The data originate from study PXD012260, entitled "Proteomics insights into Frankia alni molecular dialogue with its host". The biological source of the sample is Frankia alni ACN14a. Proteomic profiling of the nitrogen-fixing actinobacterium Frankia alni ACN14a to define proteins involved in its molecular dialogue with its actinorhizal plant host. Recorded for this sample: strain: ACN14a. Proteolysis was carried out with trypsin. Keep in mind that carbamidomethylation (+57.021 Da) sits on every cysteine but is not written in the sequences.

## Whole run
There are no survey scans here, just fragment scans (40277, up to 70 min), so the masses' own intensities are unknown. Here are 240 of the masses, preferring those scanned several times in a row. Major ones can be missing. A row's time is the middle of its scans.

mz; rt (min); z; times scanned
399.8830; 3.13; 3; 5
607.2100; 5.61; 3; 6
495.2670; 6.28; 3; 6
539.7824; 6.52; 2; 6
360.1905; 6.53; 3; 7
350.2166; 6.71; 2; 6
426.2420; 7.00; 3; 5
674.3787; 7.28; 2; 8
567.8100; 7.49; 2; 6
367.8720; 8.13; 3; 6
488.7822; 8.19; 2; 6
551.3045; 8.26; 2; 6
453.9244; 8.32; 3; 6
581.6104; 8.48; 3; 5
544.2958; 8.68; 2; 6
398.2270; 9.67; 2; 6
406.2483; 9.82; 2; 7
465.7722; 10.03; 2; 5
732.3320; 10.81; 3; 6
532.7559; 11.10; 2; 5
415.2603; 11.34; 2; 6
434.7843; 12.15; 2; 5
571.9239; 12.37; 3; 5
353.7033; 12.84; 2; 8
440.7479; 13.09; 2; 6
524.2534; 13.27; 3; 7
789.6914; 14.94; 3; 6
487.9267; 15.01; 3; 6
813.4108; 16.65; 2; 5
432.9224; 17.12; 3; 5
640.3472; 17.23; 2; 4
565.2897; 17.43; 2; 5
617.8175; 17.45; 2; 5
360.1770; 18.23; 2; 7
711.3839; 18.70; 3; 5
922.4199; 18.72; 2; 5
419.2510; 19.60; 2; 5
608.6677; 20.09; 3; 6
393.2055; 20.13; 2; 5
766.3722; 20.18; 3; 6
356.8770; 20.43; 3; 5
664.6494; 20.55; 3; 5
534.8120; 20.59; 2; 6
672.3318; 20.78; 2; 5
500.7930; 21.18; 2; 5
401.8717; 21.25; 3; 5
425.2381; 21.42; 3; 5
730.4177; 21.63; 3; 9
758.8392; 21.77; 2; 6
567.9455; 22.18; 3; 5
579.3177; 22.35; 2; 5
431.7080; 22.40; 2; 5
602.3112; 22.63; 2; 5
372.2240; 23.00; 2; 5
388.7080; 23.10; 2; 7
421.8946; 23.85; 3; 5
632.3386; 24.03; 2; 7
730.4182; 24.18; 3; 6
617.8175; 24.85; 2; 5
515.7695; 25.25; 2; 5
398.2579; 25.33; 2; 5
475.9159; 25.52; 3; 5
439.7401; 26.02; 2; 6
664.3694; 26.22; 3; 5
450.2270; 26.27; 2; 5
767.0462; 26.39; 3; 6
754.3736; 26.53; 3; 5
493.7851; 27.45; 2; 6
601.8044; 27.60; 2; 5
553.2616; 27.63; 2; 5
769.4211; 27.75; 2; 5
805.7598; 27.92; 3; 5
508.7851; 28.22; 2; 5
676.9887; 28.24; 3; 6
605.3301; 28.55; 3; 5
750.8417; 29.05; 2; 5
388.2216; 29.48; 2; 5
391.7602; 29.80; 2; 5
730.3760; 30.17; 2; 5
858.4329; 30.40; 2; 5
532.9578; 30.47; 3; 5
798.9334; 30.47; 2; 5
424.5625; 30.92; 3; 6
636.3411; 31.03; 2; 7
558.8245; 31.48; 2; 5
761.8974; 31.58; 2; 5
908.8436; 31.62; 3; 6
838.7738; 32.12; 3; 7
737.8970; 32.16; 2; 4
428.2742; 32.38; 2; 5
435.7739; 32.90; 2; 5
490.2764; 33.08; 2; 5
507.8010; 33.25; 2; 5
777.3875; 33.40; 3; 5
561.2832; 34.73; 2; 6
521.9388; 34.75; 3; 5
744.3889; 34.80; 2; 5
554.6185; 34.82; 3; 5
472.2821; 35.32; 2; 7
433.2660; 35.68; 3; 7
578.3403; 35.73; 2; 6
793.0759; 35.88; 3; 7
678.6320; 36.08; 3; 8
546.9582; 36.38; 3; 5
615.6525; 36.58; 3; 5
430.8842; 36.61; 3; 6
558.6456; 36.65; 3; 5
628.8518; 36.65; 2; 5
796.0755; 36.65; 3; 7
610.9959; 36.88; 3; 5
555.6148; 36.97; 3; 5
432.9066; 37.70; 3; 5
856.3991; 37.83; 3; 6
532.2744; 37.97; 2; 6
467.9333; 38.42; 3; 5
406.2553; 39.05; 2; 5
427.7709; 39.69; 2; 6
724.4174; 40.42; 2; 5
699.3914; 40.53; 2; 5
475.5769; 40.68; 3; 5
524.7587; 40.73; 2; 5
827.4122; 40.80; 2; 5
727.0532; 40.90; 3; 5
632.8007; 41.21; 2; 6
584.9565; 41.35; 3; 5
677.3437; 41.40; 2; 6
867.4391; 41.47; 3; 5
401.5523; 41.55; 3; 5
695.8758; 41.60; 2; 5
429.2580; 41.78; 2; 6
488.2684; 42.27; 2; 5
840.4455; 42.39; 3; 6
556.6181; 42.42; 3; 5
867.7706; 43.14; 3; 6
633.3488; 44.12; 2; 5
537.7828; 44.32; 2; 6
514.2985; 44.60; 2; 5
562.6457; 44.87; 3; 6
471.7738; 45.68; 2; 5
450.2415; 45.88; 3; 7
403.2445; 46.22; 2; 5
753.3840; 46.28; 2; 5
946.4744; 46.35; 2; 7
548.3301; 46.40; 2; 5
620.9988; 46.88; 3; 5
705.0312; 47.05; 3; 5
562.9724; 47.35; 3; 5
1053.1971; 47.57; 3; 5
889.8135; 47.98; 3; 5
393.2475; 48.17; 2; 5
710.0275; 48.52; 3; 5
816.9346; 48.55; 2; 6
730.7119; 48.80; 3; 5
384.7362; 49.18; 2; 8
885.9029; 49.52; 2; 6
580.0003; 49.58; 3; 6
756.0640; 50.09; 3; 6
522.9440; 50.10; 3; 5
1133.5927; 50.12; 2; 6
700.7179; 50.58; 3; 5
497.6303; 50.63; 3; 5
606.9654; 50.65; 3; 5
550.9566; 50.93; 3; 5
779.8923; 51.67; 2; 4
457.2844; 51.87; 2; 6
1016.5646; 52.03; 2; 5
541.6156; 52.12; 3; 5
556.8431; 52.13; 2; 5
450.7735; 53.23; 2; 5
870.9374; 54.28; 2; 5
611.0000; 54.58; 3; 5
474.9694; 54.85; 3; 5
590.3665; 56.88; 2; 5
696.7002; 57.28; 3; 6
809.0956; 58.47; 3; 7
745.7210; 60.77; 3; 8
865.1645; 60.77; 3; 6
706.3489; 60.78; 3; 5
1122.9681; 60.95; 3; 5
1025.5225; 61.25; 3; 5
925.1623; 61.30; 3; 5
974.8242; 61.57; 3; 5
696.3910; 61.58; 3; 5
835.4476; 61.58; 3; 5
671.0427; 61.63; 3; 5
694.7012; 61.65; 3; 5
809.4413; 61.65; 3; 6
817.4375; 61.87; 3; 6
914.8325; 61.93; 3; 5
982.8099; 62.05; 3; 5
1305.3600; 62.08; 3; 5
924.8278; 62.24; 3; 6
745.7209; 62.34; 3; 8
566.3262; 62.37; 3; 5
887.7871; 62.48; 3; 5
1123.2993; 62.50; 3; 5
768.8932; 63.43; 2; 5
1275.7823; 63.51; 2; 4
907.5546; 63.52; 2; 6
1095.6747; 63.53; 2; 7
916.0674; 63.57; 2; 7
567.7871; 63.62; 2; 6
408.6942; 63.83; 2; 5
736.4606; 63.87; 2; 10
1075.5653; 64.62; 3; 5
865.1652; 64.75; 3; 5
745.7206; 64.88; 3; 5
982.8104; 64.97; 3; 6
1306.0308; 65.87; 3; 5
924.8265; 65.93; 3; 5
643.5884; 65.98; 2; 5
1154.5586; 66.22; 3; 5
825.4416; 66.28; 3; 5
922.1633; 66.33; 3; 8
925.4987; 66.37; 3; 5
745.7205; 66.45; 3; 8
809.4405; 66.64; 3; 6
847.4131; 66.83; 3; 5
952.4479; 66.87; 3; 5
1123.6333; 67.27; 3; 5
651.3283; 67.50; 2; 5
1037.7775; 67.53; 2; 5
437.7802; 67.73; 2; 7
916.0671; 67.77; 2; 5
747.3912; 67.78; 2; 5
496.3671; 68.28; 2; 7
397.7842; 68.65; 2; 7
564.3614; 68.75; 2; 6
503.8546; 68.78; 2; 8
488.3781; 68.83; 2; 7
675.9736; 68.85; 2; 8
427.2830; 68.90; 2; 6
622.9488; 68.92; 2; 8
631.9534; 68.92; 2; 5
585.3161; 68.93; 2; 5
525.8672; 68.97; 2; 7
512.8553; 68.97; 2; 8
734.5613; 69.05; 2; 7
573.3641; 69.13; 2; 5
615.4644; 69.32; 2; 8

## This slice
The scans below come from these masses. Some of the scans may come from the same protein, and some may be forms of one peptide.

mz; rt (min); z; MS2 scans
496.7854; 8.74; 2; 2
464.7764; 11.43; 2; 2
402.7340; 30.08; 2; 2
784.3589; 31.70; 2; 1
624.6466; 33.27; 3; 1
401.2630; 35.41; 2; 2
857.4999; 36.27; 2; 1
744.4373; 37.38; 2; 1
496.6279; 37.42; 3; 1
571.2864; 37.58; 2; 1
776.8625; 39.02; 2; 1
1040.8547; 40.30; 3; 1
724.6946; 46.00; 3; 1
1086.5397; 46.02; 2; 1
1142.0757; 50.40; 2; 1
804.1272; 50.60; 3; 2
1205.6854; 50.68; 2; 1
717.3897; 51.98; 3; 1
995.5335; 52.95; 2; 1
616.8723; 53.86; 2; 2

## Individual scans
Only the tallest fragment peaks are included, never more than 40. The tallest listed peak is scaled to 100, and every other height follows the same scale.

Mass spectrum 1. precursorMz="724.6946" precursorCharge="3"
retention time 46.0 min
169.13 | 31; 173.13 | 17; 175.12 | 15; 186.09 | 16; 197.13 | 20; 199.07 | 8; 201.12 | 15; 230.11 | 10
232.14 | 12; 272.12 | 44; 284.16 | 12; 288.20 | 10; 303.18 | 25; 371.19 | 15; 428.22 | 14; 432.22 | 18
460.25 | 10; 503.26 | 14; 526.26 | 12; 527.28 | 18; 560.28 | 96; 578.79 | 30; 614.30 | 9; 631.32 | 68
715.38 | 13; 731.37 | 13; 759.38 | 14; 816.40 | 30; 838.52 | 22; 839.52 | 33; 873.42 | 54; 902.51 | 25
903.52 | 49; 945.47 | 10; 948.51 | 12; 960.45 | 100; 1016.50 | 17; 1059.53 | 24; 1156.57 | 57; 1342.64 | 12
Suggested sequence: AAEVGVGFVDAPVSGGQAGAEAGR
Posterior probability: 99%
From: 3-hydroxyisobutyrate dehydrogenase (mmsB, Q0RCX7)
Ions assigned: 175.12 y1 +R, 232.14 y2 +G, 303.18 y3 +A, 432.22 y4 +E, 503.26 y5 +A, 560.28 y6 +G, 631.32 y7 +A, 759.38 y8 +Q, 816.40 y9 +G, 873.42 y10 +G, 960.45 y11 +S, 1059.53 y12 +V, 1156.57 y13 +P, 578.79 y13++, 614.30 y14++ +A, 1342.64 y15 +D, 272.12 b3 +AAE, 371.19 b4 +V, 527.28 b6 +GV, 731.37 b8 +GF, 945.47 b10 +VD, 1016.50 b11 +A, 169.13 internal PV-CO, 186.09 internal GQ, 197.13 internal PV, 284.16 internal PVS, 526.26 internal PVSGGQ

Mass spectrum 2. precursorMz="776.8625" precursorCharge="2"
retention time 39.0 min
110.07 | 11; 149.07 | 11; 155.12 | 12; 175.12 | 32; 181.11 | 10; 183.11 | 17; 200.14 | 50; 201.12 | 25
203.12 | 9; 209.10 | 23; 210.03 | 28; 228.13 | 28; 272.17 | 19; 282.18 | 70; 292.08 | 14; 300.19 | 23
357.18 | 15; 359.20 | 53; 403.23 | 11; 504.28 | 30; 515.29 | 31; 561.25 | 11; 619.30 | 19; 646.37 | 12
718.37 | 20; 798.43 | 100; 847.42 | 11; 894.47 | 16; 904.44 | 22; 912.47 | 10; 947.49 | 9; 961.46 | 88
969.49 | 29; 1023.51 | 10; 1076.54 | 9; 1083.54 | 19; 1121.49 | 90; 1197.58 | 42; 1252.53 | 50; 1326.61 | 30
Suggested sequence: LSVMCGGEVDTVER selected as M+1
Posterior probability: 99%
From: 3-hydroxyisobutyrate dehydrogenase (mmsB, Q0RCX7)
Ions assigned: 175.12 y1 +R, 403.23 y3 +VE, 504.28 y4 +T, 619.30 y5 +D, 718.37 y6 +V, 847.42 y7 +E, 904.44 y8 +G, 961.46 y9 +G, 1121.49 y10 +C, 561.25 y10++, 1252.53 y11 +M, 201.12 b2 +LS, 300.19 b3 +V, 183.11 b2-H2O, 282.18 b3-H2O, 292.08 internal MC

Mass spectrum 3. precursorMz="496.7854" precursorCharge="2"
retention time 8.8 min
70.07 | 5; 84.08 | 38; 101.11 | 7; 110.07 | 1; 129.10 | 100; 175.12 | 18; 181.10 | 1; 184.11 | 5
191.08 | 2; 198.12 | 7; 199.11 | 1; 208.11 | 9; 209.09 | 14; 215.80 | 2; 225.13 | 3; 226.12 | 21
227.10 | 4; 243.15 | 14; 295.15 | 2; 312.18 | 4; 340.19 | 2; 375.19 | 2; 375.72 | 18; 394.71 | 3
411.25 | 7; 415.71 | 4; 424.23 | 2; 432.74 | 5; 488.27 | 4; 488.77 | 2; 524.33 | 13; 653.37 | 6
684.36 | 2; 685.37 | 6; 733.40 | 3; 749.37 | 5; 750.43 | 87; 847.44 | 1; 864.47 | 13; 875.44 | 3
Suggested sequence: KNPEIVHR
Posterior probability: 99%
From: Conserved membrane protein (FRAAL5770, Q0RDR4)
Ions assigned: 175.12 y1 +R, 312.18 y2 +H, 411.25 y3 +V, 524.33 y4 +I, 653.37 y5 +E, 750.43 y6 +P, 375.72 y6++, 864.47 y7 +N, 432.74 y7++, 243.15 b2 +KN, 295.15 y2-NH3, 733.40 y6-NH3, 847.44 y7-NH3, 424.23 y7-NH3++, 225.13 b2-H2O, 226.12 b2-NH3, 101.11 a1, 488.27 precursor-NH3++, 199.11 internal PE-CO, 209.09 internal PE-H2O, 227.10 internal PE, 340.19 internal PEI, 70.07 immonium P, 84.08 immonium K-NH3, 110.07 immonium H

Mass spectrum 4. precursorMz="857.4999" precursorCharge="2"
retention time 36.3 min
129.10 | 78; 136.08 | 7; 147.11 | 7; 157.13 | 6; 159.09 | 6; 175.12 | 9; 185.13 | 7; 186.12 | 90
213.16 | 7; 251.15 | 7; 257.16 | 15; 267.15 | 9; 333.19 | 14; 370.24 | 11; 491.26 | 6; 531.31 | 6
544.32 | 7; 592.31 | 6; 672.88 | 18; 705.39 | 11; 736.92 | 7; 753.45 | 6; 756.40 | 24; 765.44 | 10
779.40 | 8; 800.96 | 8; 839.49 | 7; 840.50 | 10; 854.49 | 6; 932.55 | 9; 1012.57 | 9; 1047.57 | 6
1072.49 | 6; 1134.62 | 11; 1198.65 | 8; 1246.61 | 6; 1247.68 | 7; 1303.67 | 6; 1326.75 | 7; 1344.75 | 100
Suggested sequence: LAGKPLSDKVLTSAWK
Posterior probability: 99%
From: Conserved membrane protein (FRAAL5770, Q0RDR4)
Ions assigned: 147.11 y1 +K, 333.19 y2 +W, 491.26 y4 +SA, 592.31 y5 +T, 705.39 y6 +L, 932.55 y8 +KV, 1134.62 y10 +SD, 1344.75 y12 +PL, 672.88 y12++, 736.92 y13++ +K, 765.44 y14++ +G, 800.96 y15++ +A, 185.13 b2 +LA, 370.24 b4 +GK, 129.10 y1-H2O, 1326.75 y12-H2O, 157.13 a2, 186.12 internal GK, 213.16 internal VL, 257.16 internal AGK, 159.09 immonium W

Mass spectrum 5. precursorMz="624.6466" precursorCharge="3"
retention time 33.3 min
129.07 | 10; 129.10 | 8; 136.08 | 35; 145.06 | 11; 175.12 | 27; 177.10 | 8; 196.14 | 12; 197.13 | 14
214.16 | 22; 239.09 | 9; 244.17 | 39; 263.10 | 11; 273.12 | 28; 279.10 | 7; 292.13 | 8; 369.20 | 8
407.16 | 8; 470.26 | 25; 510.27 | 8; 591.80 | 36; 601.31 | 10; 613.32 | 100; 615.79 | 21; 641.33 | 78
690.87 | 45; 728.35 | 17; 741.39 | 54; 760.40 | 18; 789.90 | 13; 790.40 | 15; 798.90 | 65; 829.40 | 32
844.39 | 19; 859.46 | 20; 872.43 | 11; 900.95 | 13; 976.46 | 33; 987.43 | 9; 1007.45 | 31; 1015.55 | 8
Suggested sequence: AGFDTVVYNRTETTAAR
Posterior probability: 99%
From: 3-hydroxyisobutyrate dehydrogenase (mmsB, Q0RCX7)
Ions assigned: 175.12 y1 +R, 510.27 y9++, 591.80 y10++ +Y, 641.33 y11++ +V, 690.87 y12++ +V, 741.39 y13++ +T, 798.90 y14++ +D, 872.43 y15++ +F, 900.95 y16++ +G, 129.07 b2 +AG, 789.90 y14-H2O++, 263.10 internal FD, 136.08 immonium Y, 790.40 y14-H2O++ 13C

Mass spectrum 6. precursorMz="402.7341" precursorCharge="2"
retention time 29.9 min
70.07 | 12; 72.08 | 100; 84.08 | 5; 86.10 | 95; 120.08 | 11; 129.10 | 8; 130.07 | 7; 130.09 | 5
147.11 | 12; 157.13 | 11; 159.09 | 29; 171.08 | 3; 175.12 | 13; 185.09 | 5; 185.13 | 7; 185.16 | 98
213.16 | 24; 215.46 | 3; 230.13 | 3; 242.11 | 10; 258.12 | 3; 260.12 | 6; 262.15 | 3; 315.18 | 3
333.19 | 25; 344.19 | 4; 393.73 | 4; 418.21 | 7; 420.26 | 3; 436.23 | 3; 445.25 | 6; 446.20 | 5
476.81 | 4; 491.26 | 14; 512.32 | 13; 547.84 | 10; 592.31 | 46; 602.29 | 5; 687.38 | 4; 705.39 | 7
Against scan 4, the neutral mass is about 909.53 Da lighter. The peaks in common include scan 4's y1, y2, y4, y5 and y6.
Suggested sequence: VLTSAWK
Posterior probability: 99%
From: Conserved membrane protein (FRAAL5770, Q0RDR4)
Ions assigned: 147.11 y1 +K, 333.19 y2 +W, 491.26 y4 +SA, 592.31 y5 +T, 705.39 y6 +L, 213.16 b2 +VL, 129.10 y1-H2O, 130.09 y1-NH3, 315.18 y2-H2O, 687.38 y6-H2O, 344.19 y6-H2O++, 185.16 a2, 393.73 precursor-H2O++, 230.13 internal AW-CO, 242.11 internal TSA-H2O, 258.12 internal AW, 260.12 internal TSA, 446.20 internal TSAW, 72.08 immonium V, 84.08 immonium K-NH3, 86.10 immonium L/I, 159.09 immonium W

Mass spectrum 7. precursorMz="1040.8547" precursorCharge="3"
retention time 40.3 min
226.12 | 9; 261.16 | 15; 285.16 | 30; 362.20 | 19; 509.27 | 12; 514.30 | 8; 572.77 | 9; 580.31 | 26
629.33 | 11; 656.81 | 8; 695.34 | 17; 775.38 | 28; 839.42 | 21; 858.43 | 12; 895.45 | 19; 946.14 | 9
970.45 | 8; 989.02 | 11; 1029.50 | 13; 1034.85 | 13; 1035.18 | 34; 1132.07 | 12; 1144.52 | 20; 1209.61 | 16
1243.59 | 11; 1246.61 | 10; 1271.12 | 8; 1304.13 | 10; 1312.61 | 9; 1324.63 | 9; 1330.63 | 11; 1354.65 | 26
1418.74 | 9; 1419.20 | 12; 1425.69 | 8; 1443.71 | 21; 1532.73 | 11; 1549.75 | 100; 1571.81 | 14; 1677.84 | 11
Suggested sequence: NGLKTDTQGGGDVSIKPQDNSITVDAFTNK
Posterior probability: 99%
From: Conserved membrane protein (FRAAL5770, Q0RDR4)
Ions assigned: 261.16 y2 +NK, 362.20 y3 +T, 509.27 y4 +F, 580.31 y5 +A, 695.34 y6 +D, 895.45 y8 +TV, 1209.61 y11 +NSI, 1324.63 y12 +D, 1549.75 y14 +PQ, 775.38 y14++, 1677.84 y15 +K, 839.42 y15++, 989.02 y18++ +VSI, 1132.07 y22++, 1246.61 y24++ +TQ, 1304.13 y25++ +D, 1354.65 y26++ +T, 946.14 y27+++ +K, 285.16 b3 +NGL, 514.30 b5 +KT, 629.33 b6 +D, 858.43 b8 +TQ, 1029.50 b11 +GGG, 1144.52 b12 +D, 572.77 b12++, 1243.59 b13 +V, 1330.63 b14 +S, 1443.71 b15 +I, 1571.81 b16 +K, 1271.12 b25++, 1532.73 y14-NH3, 1312.61 b14-H2O, 656.81 b14-H2O++, 1425.69 b15-H2O, 1034.85 precursor-H2O+++, 1035.18 precursor-NH3+++, 226.12 internal PQ

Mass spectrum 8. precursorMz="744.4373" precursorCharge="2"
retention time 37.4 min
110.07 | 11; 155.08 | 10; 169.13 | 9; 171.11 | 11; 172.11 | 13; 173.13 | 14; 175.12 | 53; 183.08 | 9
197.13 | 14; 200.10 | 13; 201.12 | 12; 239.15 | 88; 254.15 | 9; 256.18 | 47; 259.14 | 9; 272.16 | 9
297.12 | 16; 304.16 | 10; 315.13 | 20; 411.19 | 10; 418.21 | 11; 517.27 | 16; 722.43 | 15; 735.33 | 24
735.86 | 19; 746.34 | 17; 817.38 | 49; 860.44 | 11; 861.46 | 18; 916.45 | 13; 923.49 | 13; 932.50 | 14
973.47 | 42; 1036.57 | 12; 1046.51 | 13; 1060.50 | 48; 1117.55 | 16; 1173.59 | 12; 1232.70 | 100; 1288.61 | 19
Suggested sequence: VRPVLAAYGATITR
Posterior probability: 90%
From: 3-hydroxyisobutyrate dehydrogenase (mmsB, Q0RCX7)
Ions assigned: 175.12 y1 +R, 923.49 y9, 1036.57 y10 +L, 1232.70 y12 +PV, 256.18 b2 +VR, 259.14 y2-NH3, 239.15 b2-NH3
Looks chimeric with: QADLSGVANDVAGDR/2 at m/z 744.35, with 200.10 b2, 315.13 b3, 418.21 y4, 517.27 y5, 746.34 y7, 817.38 y8, 916.45 y9, 973.47 y10, 1060.50 y11, 1173.59 y12, 1288.61 y13

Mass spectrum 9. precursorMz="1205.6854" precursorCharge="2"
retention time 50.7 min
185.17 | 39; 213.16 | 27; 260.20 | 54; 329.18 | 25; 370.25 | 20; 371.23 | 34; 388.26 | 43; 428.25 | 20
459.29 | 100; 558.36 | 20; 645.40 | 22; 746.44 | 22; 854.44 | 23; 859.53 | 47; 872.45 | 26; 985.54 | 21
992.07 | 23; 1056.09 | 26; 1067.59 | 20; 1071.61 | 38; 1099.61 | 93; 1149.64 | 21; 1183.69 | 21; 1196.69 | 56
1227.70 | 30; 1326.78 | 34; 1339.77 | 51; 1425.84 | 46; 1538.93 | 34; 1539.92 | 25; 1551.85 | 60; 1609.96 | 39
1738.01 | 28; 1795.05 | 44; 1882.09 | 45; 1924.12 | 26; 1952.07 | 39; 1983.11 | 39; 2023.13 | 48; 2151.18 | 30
Suggested sequence: IVSGATSGGAALVVRPDITSVAQLK
Posterior probability: 99%
From: Conserved membrane protein (FRAAL5770, Q0RDR4)
Ions assigned: 260.20 y2 +LK, 388.26 y3 +Q, 459.29 y4 +A, 558.36 y5 +V, 645.40 y6 +S, 746.44 y7 +T, 859.53 y8 +I, 1071.61 y10 +PD, 1227.70 y11 +R, 1326.78 y12 +V, 1425.84 y13 +V, 1538.93 y14 +L, 1609.96 y15 +A, 1738.01 y17 +GA, 1795.05 y18 +G, 1882.09 y19 +S, 1983.11 y20 +T, 992.07 y20++, 1056.09 y22++ +GA, 1099.61 y23++ +S, 213.16 b2 +IV, 428.25 b5 +SGA, 872.45 b11, 985.54 b12 +L, 1183.69 b14 +VV, 1339.77 b15 +R, 1551.85 b17 +PD, 1952.07 b21, 2023.13 b22 +A, 2151.18 b23 +Q, 370.25 y3-H2O, 371.23 y3-NH3, 854.44 b11-H2O, 1067.59 b23-NH3++, 185.17 a2, 1196.69 precursor-H2O++

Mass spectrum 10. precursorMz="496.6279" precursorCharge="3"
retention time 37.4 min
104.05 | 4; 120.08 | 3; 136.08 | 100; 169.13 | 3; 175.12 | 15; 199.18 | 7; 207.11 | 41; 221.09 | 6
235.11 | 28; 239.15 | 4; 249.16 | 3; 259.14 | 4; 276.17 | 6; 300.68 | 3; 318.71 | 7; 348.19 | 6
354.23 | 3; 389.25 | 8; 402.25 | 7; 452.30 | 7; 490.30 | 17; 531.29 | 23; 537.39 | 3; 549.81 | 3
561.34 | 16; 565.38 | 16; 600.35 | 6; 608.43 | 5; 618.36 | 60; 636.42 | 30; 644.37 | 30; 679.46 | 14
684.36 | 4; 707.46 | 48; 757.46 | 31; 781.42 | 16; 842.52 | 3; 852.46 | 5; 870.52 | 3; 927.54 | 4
Suggested sequence: VRPVLAAYGATITR
Posterior probability: 99%
From: 3-hydroxyisobutyrate dehydrogenase (mmsB, Q0RCX7)
Ions assigned: 175.12 y1 +R, 276.17 y2 +T, 389.25 y3 +I, 490.30 y4 +T, 561.34 y5 +A, 618.36 y6 +G, 781.42 y7 +Y, 852.46 y8 +A, 452.30 b4, 565.38 b5 +L, 636.42 b6 +A, 318.71 b6++, 707.46 b7 +A, 354.23 b7++, 870.52 b8 +Y, 927.54 b9 +G, 259.14 y2-NH3, 600.35 y6-H2O, 300.68 y6-H2O++, 239.15 b2-NH3, 120.08 b2-NH3++, 537.39 a5, 608.43 a6, 679.46 a7, 842.52 a8, 207.11 internal AY-CO, 221.09 internal YG, 235.11 internal AY, 136.08 immonium Y

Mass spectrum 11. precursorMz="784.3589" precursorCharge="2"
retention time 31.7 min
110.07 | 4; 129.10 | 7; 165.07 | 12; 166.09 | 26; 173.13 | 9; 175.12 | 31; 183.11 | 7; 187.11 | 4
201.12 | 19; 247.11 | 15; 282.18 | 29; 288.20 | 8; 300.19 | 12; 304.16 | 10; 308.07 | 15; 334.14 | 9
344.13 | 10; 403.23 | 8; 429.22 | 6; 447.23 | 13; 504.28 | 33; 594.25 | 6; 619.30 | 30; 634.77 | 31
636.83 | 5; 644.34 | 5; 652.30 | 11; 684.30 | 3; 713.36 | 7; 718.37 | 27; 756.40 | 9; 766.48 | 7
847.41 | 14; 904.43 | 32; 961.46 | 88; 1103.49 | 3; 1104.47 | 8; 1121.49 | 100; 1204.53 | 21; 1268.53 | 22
Suggested sequence: LSVM(ox)CGGEVDTVER
Posterior probability: 99%
From: 3-hydroxyisobutyrate dehydrogenase (mmsB, Q0RCX7)
Ions assigned: 175.12 y1 +R, 304.16 y2 +E, 403.23 y3 +V, 504.28 y4 +T, 619.30 y5 +D, 718.37 y6 +V, 847.41 y7 +E, 904.43 y8 +G, 961.46 y9 +G, 1121.49 y10 +C, 1268.53 y11 +M(ox), 634.77 y11++, 684.30 y12++ +V, 201.12 b2 +LS, 300.19 b3 +V, 447.23 b4 +M(ox), 1104.47 y10-NH3, 1204.53 y11-CH4SO, 652.30 y12-CH4SO++, 183.11 b2-H2O, 282.18 b3-H2O, 429.22 b4-H2O, 173.13 a2, 187.11 internal SV, 247.11 internal VM(ox), 308.07 internal M(ox)C, 334.14 internal SVM(ox)

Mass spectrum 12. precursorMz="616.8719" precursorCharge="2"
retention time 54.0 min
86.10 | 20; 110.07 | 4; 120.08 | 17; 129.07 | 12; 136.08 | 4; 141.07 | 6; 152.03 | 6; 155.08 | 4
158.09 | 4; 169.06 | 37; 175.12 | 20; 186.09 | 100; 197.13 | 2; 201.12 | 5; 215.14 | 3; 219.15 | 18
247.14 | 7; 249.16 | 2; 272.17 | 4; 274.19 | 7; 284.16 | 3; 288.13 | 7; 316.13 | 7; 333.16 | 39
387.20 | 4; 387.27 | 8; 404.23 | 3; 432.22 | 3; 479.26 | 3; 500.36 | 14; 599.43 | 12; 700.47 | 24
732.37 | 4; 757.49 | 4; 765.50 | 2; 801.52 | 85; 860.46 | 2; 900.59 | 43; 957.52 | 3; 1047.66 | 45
Suggested sequence: GQFVTTVLLVR
Posterior probability: 99%
From: Conserved membrane protein (FRAAL5770, Q0RDR4)
Ions assigned: 175.12 y1 +R, 274.19 y2 +V, 387.27 y3 +L, 500.36 y4 +L, 599.43 y5 +V, 700.47 y6 +T, 801.52 y7 +T, 900.59 y8 +V, 1047.66 y9 +F, 186.09 b2 +GQ, 333.16 b3 +F, 432.22 b4 +V, 169.06 b2-NH3, 316.13 b3-NH3, 158.09 a2, 404.23 a4, 201.12 internal VT, 219.15 internal FV-CO, 247.14 internal FV, 86.10 immonium L/I, 120.08 immonium F

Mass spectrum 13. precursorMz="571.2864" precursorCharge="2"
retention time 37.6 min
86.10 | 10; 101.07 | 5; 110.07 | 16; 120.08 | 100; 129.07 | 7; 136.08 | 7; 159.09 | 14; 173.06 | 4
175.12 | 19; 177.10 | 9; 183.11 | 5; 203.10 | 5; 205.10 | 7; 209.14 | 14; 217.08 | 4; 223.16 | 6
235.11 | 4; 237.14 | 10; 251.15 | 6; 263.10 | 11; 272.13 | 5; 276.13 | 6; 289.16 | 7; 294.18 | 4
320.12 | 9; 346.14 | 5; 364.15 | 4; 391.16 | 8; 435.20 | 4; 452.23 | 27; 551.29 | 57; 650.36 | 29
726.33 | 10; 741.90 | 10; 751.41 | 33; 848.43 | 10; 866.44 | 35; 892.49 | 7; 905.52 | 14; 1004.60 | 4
Suggested sequence: AGFDTVVYNR
Posterior probability: 99%
From: 3-hydroxyisobutyrate dehydrogenase (mmsB, Q0RCX7)
Ions assigned: 175.12 y1 +R, 289.16 y2 +N, 452.23 y3 +Y, 551.29 y4 +V, 650.36 y5 +V, 751.41 y6 +T, 866.44 y7 +D, 129.07 b2 +AG, 276.13 b3 +F, 391.16 b4 +D, 272.13 y2-NH3, 435.20 y3-NH3, 848.43 y7-H2O, 101.07 a2, 177.10 internal GF-CO, 205.10 internal GF, 217.08 internal DT, 235.11 internal FD-CO, 263.10 internal FD, 320.12 internal GFD, 346.14 internal FDT-H2O, 364.15 internal FDT, 120.08 immonium F, 136.08 immonium Y

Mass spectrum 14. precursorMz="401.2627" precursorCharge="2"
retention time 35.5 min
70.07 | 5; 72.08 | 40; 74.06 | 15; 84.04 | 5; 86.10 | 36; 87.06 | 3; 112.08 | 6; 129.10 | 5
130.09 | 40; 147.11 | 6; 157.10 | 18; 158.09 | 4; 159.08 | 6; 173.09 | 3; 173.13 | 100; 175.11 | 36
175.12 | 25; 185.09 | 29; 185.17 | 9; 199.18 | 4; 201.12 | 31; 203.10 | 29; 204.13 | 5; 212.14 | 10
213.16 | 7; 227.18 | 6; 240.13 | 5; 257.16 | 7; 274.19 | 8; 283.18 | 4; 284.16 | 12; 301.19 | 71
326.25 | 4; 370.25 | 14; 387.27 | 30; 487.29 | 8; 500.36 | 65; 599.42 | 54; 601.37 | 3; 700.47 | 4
Against scan 12, this peptide measures about 431.22 Da lighter. The peaks in common include that scan's y1, y2, y3, y4, y5 and y6.
Suggested sequence: TTVLLVR
Posterior probability: 99%
From: Conserved membrane protein (FRAAL5770, Q0RDR4)
Ions assigned: 175.12 y1 +R, 274.19 y2 +V, 387.27 y3 +L, 500.36 y4 +L, 599.42 y5 +V, 700.47 y6 +T, 203.10 b2 +TT, 158.09 y1-NH3, 257.16 y2-NH3, 370.25 y3-NH3, 185.09 b2-H2O, 284.16 b3-H2O, 74.06 a1, 175.11 a2, 173.13 internal TV-CO, 185.17 internal VL-CO, 199.18 internal LL-CO, 201.12 internal TV, 213.16 internal VL, 227.18 internal LL, 326.25 internal VLL, 72.08 immonium V, 86.10 immonium L/I

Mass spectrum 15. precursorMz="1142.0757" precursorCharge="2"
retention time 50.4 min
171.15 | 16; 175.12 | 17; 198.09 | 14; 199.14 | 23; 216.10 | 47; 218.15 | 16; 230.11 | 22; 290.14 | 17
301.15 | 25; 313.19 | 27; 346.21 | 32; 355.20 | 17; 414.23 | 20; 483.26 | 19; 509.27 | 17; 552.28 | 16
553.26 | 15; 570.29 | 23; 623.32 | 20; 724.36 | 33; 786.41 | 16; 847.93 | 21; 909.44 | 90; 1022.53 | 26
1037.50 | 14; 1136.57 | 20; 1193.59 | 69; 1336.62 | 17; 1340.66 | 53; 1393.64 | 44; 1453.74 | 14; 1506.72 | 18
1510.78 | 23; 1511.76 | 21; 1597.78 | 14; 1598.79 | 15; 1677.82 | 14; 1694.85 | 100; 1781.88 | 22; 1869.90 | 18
Suggested sequence: no peptide assigned

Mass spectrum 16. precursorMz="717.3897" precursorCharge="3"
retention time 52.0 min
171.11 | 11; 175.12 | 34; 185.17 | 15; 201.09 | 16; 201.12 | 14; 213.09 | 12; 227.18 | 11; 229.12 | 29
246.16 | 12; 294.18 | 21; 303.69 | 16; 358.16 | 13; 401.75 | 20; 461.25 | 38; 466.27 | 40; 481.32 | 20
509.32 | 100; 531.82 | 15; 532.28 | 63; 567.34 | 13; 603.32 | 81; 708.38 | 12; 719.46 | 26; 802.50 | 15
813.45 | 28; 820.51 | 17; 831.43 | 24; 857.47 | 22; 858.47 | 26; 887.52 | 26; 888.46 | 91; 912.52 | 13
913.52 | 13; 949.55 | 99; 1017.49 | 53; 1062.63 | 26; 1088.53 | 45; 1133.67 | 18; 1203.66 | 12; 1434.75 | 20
Suggested sequence: RGVPVPLTELAEGDLAASQAR
Posterior probability: 99%
From: 3-hydroxyisobutyrate dehydrogenase (mmsB, Q0RCX7)
Ions assigned: 175.12 y1 +R, 246.16 y2 +A, 461.25 y4 +SQ, 532.28 y5 +A, 603.32 y6 +A, 831.43 y8 +DL, 888.46 y9 +G, 1017.49 y10 +E, 1088.53 y11 +A, 509.32 b5, 303.69 b6++ +P, 719.46 b7 +L, 820.51 b8 +T, 949.55 b9 +E, 1062.63 b10 +L, 531.82 b10++, 1133.67 b11 +A, 567.34 b11++, 1434.75 b14 +EGD, 802.50 b8-H2O, 401.75 b8-H2O++, 466.27 b9-H2O++, 481.32 a5, 201.09 internal AE, 201.12 internal DL-CO, 229.12 internal DL, 294.18 internal PVP

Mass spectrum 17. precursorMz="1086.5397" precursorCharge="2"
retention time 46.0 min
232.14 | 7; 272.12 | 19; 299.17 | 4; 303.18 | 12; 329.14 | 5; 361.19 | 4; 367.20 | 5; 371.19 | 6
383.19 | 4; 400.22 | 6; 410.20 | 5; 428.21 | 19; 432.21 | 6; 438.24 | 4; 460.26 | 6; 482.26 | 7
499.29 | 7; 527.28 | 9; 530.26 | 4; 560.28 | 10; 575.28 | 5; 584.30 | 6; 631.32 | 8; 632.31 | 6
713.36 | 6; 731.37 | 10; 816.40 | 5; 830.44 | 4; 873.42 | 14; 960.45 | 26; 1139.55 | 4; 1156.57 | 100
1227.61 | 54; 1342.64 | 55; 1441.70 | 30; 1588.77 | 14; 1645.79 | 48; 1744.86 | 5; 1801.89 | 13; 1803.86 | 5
The same neutral mass as scan 1, in a different charge state and at about the same time. Recurring here: scan 1's y3, y6, y7, y9, y10, y11, y13 and y15.
Suggested sequence: AAEVGVGFVDAPVSGGQAGAEAGR
Posterior probability: 99%
From: 3-hydroxyisobutyrate dehydrogenase (mmsB, Q0RCX7)
Ions assigned: 232.14 y2 +GR, 303.18 y3 +A, 560.28 y6 +GAE, 631.32 y7 +A, 816.40 y9 +GQ, 873.42 y10 +G, 960.45 y11 +S, 530.26 y12++ +V, 1156.57 y13 +P, 1227.61 y14 +A, 1342.64 y15 +D, 1441.70 y16 +V, 1588.77 y17 +F, 1645.79 y18 +G, 1744.86 y19 +V, 1801.89 y20 +G, 272.12 b3 +AAE, 371.19 b4 +V, 428.21 b5 +G, 527.28 b6 +V, 584.30 b7 +G, 731.37 b8 +F, 830.44 b9 +V, 1139.55 y13-NH3, 410.20 b5-H2O, 713.36 b8-H2O, 400.22 a5, 499.29 a6, 329.14 internal AGAE, 361.19 internal GVGF, 383.19 internal VDAP

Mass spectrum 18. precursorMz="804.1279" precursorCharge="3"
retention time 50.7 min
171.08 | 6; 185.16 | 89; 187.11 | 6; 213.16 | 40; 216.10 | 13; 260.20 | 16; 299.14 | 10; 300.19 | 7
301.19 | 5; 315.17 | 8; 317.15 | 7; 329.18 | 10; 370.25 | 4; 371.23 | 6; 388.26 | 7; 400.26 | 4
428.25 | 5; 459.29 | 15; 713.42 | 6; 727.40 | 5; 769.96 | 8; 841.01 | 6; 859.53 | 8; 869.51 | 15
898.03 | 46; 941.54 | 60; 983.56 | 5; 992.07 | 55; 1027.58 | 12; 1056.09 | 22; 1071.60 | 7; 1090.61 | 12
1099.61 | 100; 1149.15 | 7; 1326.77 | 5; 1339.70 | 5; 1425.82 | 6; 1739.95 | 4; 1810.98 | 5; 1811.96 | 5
Same neutral mass as scan 9, in a different charge state and at about the same time. Recurring here: that scan's y3, y4, y8, y10, y12, y20++, y22++ and y23++.
Suggested sequence: IVSGATSGGAALVVRPDITSVAQLK
Posterior probability: 99%
From: Conserved membrane protein (FRAAL5770, Q0RDR4)
Ions assigned: 260.20 y2 +LK, 388.26 y3 +Q, 459.29 y4 +A, 859.53 y8, 1071.60 y10 +PD, 1326.77 y12 +VR, 713.42 y13++ +V, 769.96 y14++ +L, 841.01 y16++ +AA, 869.51 y17++ +G, 898.03 y18++ +G, 941.54 y19++ +S, 992.07 y20++ +T, 1027.58 y21++ +A, 1056.09 y22++ +G, 1099.61 y23++ +S, 1149.15 y24++ +V, 213.16 b2 +IV, 300.19 b3 +S, 428.25 b5 +GA, 371.23 y3-NH3, 983.56 y20-NH3++, 1090.61 y23-H2O++, 185.16 a2, 400.26 a5, 187.11 internal VS, 216.10 internal SGA, 315.17 internal VSGA, 317.15 internal SGAT

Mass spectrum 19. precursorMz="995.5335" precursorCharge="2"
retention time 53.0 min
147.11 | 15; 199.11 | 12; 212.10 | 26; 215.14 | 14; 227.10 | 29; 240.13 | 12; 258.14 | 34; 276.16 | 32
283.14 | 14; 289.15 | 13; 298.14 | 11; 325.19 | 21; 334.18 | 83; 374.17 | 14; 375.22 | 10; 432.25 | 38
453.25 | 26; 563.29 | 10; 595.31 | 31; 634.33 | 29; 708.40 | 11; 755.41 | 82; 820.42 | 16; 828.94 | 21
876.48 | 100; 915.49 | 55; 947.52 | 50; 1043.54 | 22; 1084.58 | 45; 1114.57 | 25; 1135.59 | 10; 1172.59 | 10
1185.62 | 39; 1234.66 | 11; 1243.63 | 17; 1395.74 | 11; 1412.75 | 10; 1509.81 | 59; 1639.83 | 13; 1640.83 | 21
Suggested sequence: LGYFPNLTHAPALYGVEK
Posterior probability: 90%
From: Conserved membrane protein (FRAAL5770, Q0RDR4)
Ions assigned: 147.11 y1 +K, 276.16 y2 +E, 375.22 y3 +V, 432.25 y4 +G, 595.31 y5 +Y, 708.40 y6 +L, 876.48 y8 +PA, 947.52 y9 +A, 1084.58 y10 +H, 1185.62 y11 +T, 1412.75 y13 +NL, 1509.81 y14 +P, 755.41 y14++, 828.94 y15++ +F, 334.18 b3 +LGY, 1043.54 b9, 1114.57 b10 +A, 1395.74 b13 +PAL, 258.14 y2-H2O, 820.42 y15-NH3++, 212.10 internal PN, 215.14 internal LT, 240.13 internal APA, 325.19 internal PNL, 563.29 internal PNLTH, 634.33 internal PNLTHA

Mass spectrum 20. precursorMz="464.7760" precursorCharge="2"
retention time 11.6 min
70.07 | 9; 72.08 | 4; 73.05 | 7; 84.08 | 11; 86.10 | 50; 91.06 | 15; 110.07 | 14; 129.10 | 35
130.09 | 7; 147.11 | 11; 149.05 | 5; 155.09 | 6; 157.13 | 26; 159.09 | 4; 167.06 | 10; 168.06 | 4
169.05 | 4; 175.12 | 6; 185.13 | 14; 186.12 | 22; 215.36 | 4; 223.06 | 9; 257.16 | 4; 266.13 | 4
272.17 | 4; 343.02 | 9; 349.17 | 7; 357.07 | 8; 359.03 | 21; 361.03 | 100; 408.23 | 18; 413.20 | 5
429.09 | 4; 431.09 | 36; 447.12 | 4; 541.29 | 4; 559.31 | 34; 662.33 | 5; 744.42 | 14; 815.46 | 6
Against scan 4, this peptide measures about 785.45 Da lighter. The peaks in common include scan 4's b2 and y1. Shifted by that mass, divided by the ion's charge: scan 4's y10 to 349.17 (y3 here), y12 to 559.31 (y5 here), y15++ to 408.23 (y8++ here).
Suggested sequence: LAGKPLSDK
Posterior probability: 99%
From: Conserved membrane protein (FRAAL5770, Q0RDR4)
Ions assigned: 147.11 y1 +K, 349.17 y3 +SD, 559.31 y5 +PL, 744.42 y7 +GK, 815.46 y8 +A, 408.23 y8++, 185.13 b2 +LA, 129.10 y1-H2O, 130.09 y1-NH3, 541.29 y5-H2O, 157.13 a2, 257.16 internal AGK, 413.20 internal PLSD, 70.07 immonium P, 84.08 immonium K-NH3, 86.10 immonium L/I

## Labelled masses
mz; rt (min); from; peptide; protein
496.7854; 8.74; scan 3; KNPEIVHR; Conserved membrane protein (Q0RDR4)
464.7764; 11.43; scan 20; LAGKPLSDK; Conserved membrane protein (Q0RDR4)
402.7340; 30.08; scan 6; VLTSAWK; Conserved membrane protein (Q0RDR4)
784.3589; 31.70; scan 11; LSVM(ox)CGGEVDTVER; mmsB
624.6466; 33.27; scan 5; AGFDTVVYNRTETTAAR; mmsB
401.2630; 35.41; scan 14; TTVLLVR; Conserved membrane protein (Q0RDR4)
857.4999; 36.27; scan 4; LAGKPLSDKVLTSAWK; Conserved membrane protein (Q0RDR4)
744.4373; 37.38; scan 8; VRPVLAAYGATITR; mmsB
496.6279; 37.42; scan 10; VRPVLAAYGATITR; mmsB
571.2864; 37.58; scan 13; AGFDTVVYNR; mmsB
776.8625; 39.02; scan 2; LSVMCGGEVDTVER selected as M+1; mmsB
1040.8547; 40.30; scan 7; NGLKTDTQGGGDVSIKPQDNSITVDAFTNK; Conserved membrane protein (Q0RDR4)
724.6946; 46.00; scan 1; AAEVGVGFVDAPVSGGQAGAEAGR; mmsB
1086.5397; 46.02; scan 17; AAEVGVGFVDAPVSGGQAGAEAGR; mmsB
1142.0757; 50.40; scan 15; unknown; -
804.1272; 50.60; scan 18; IVSGATSGGAALVVRPDITSVAQLK; Conserved membrane protein (Q0RDR4)
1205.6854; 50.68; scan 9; IVSGATSGGAALVVRPDITSVAQLK; Conserved membrane protein (Q0RDR4)
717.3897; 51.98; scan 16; RGVPVPLTELAEGDLAASQAR; mmsB
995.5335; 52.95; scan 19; LGYFPNLTHAPALYGVEK; Conserved membrane protein (Q0RDR4)
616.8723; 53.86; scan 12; GQFVTTVLLVR; Conserved membrane protein (Q0RDR4)

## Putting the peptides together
- Scans 1, 2, 5, 8, 10, 11, 13, 16 and 17: 6 peptides of 3-hydroxyisobutyrate dehydrogenase (mmsB, Q0RCX7). These scans cover residues 22-38, 109-160 and 251-271 of its 313 residues.
- Scans 3, 4, 6, 7, 9, 12, 14, 18, 19 and 20: 9 peptides of Conserved membrane protein (FRAAL5770, Q0RDR4). These scans cover residues 7-24, 81-105, 129-158, 193-203, 209-216 and 246-261 of its 316 residues.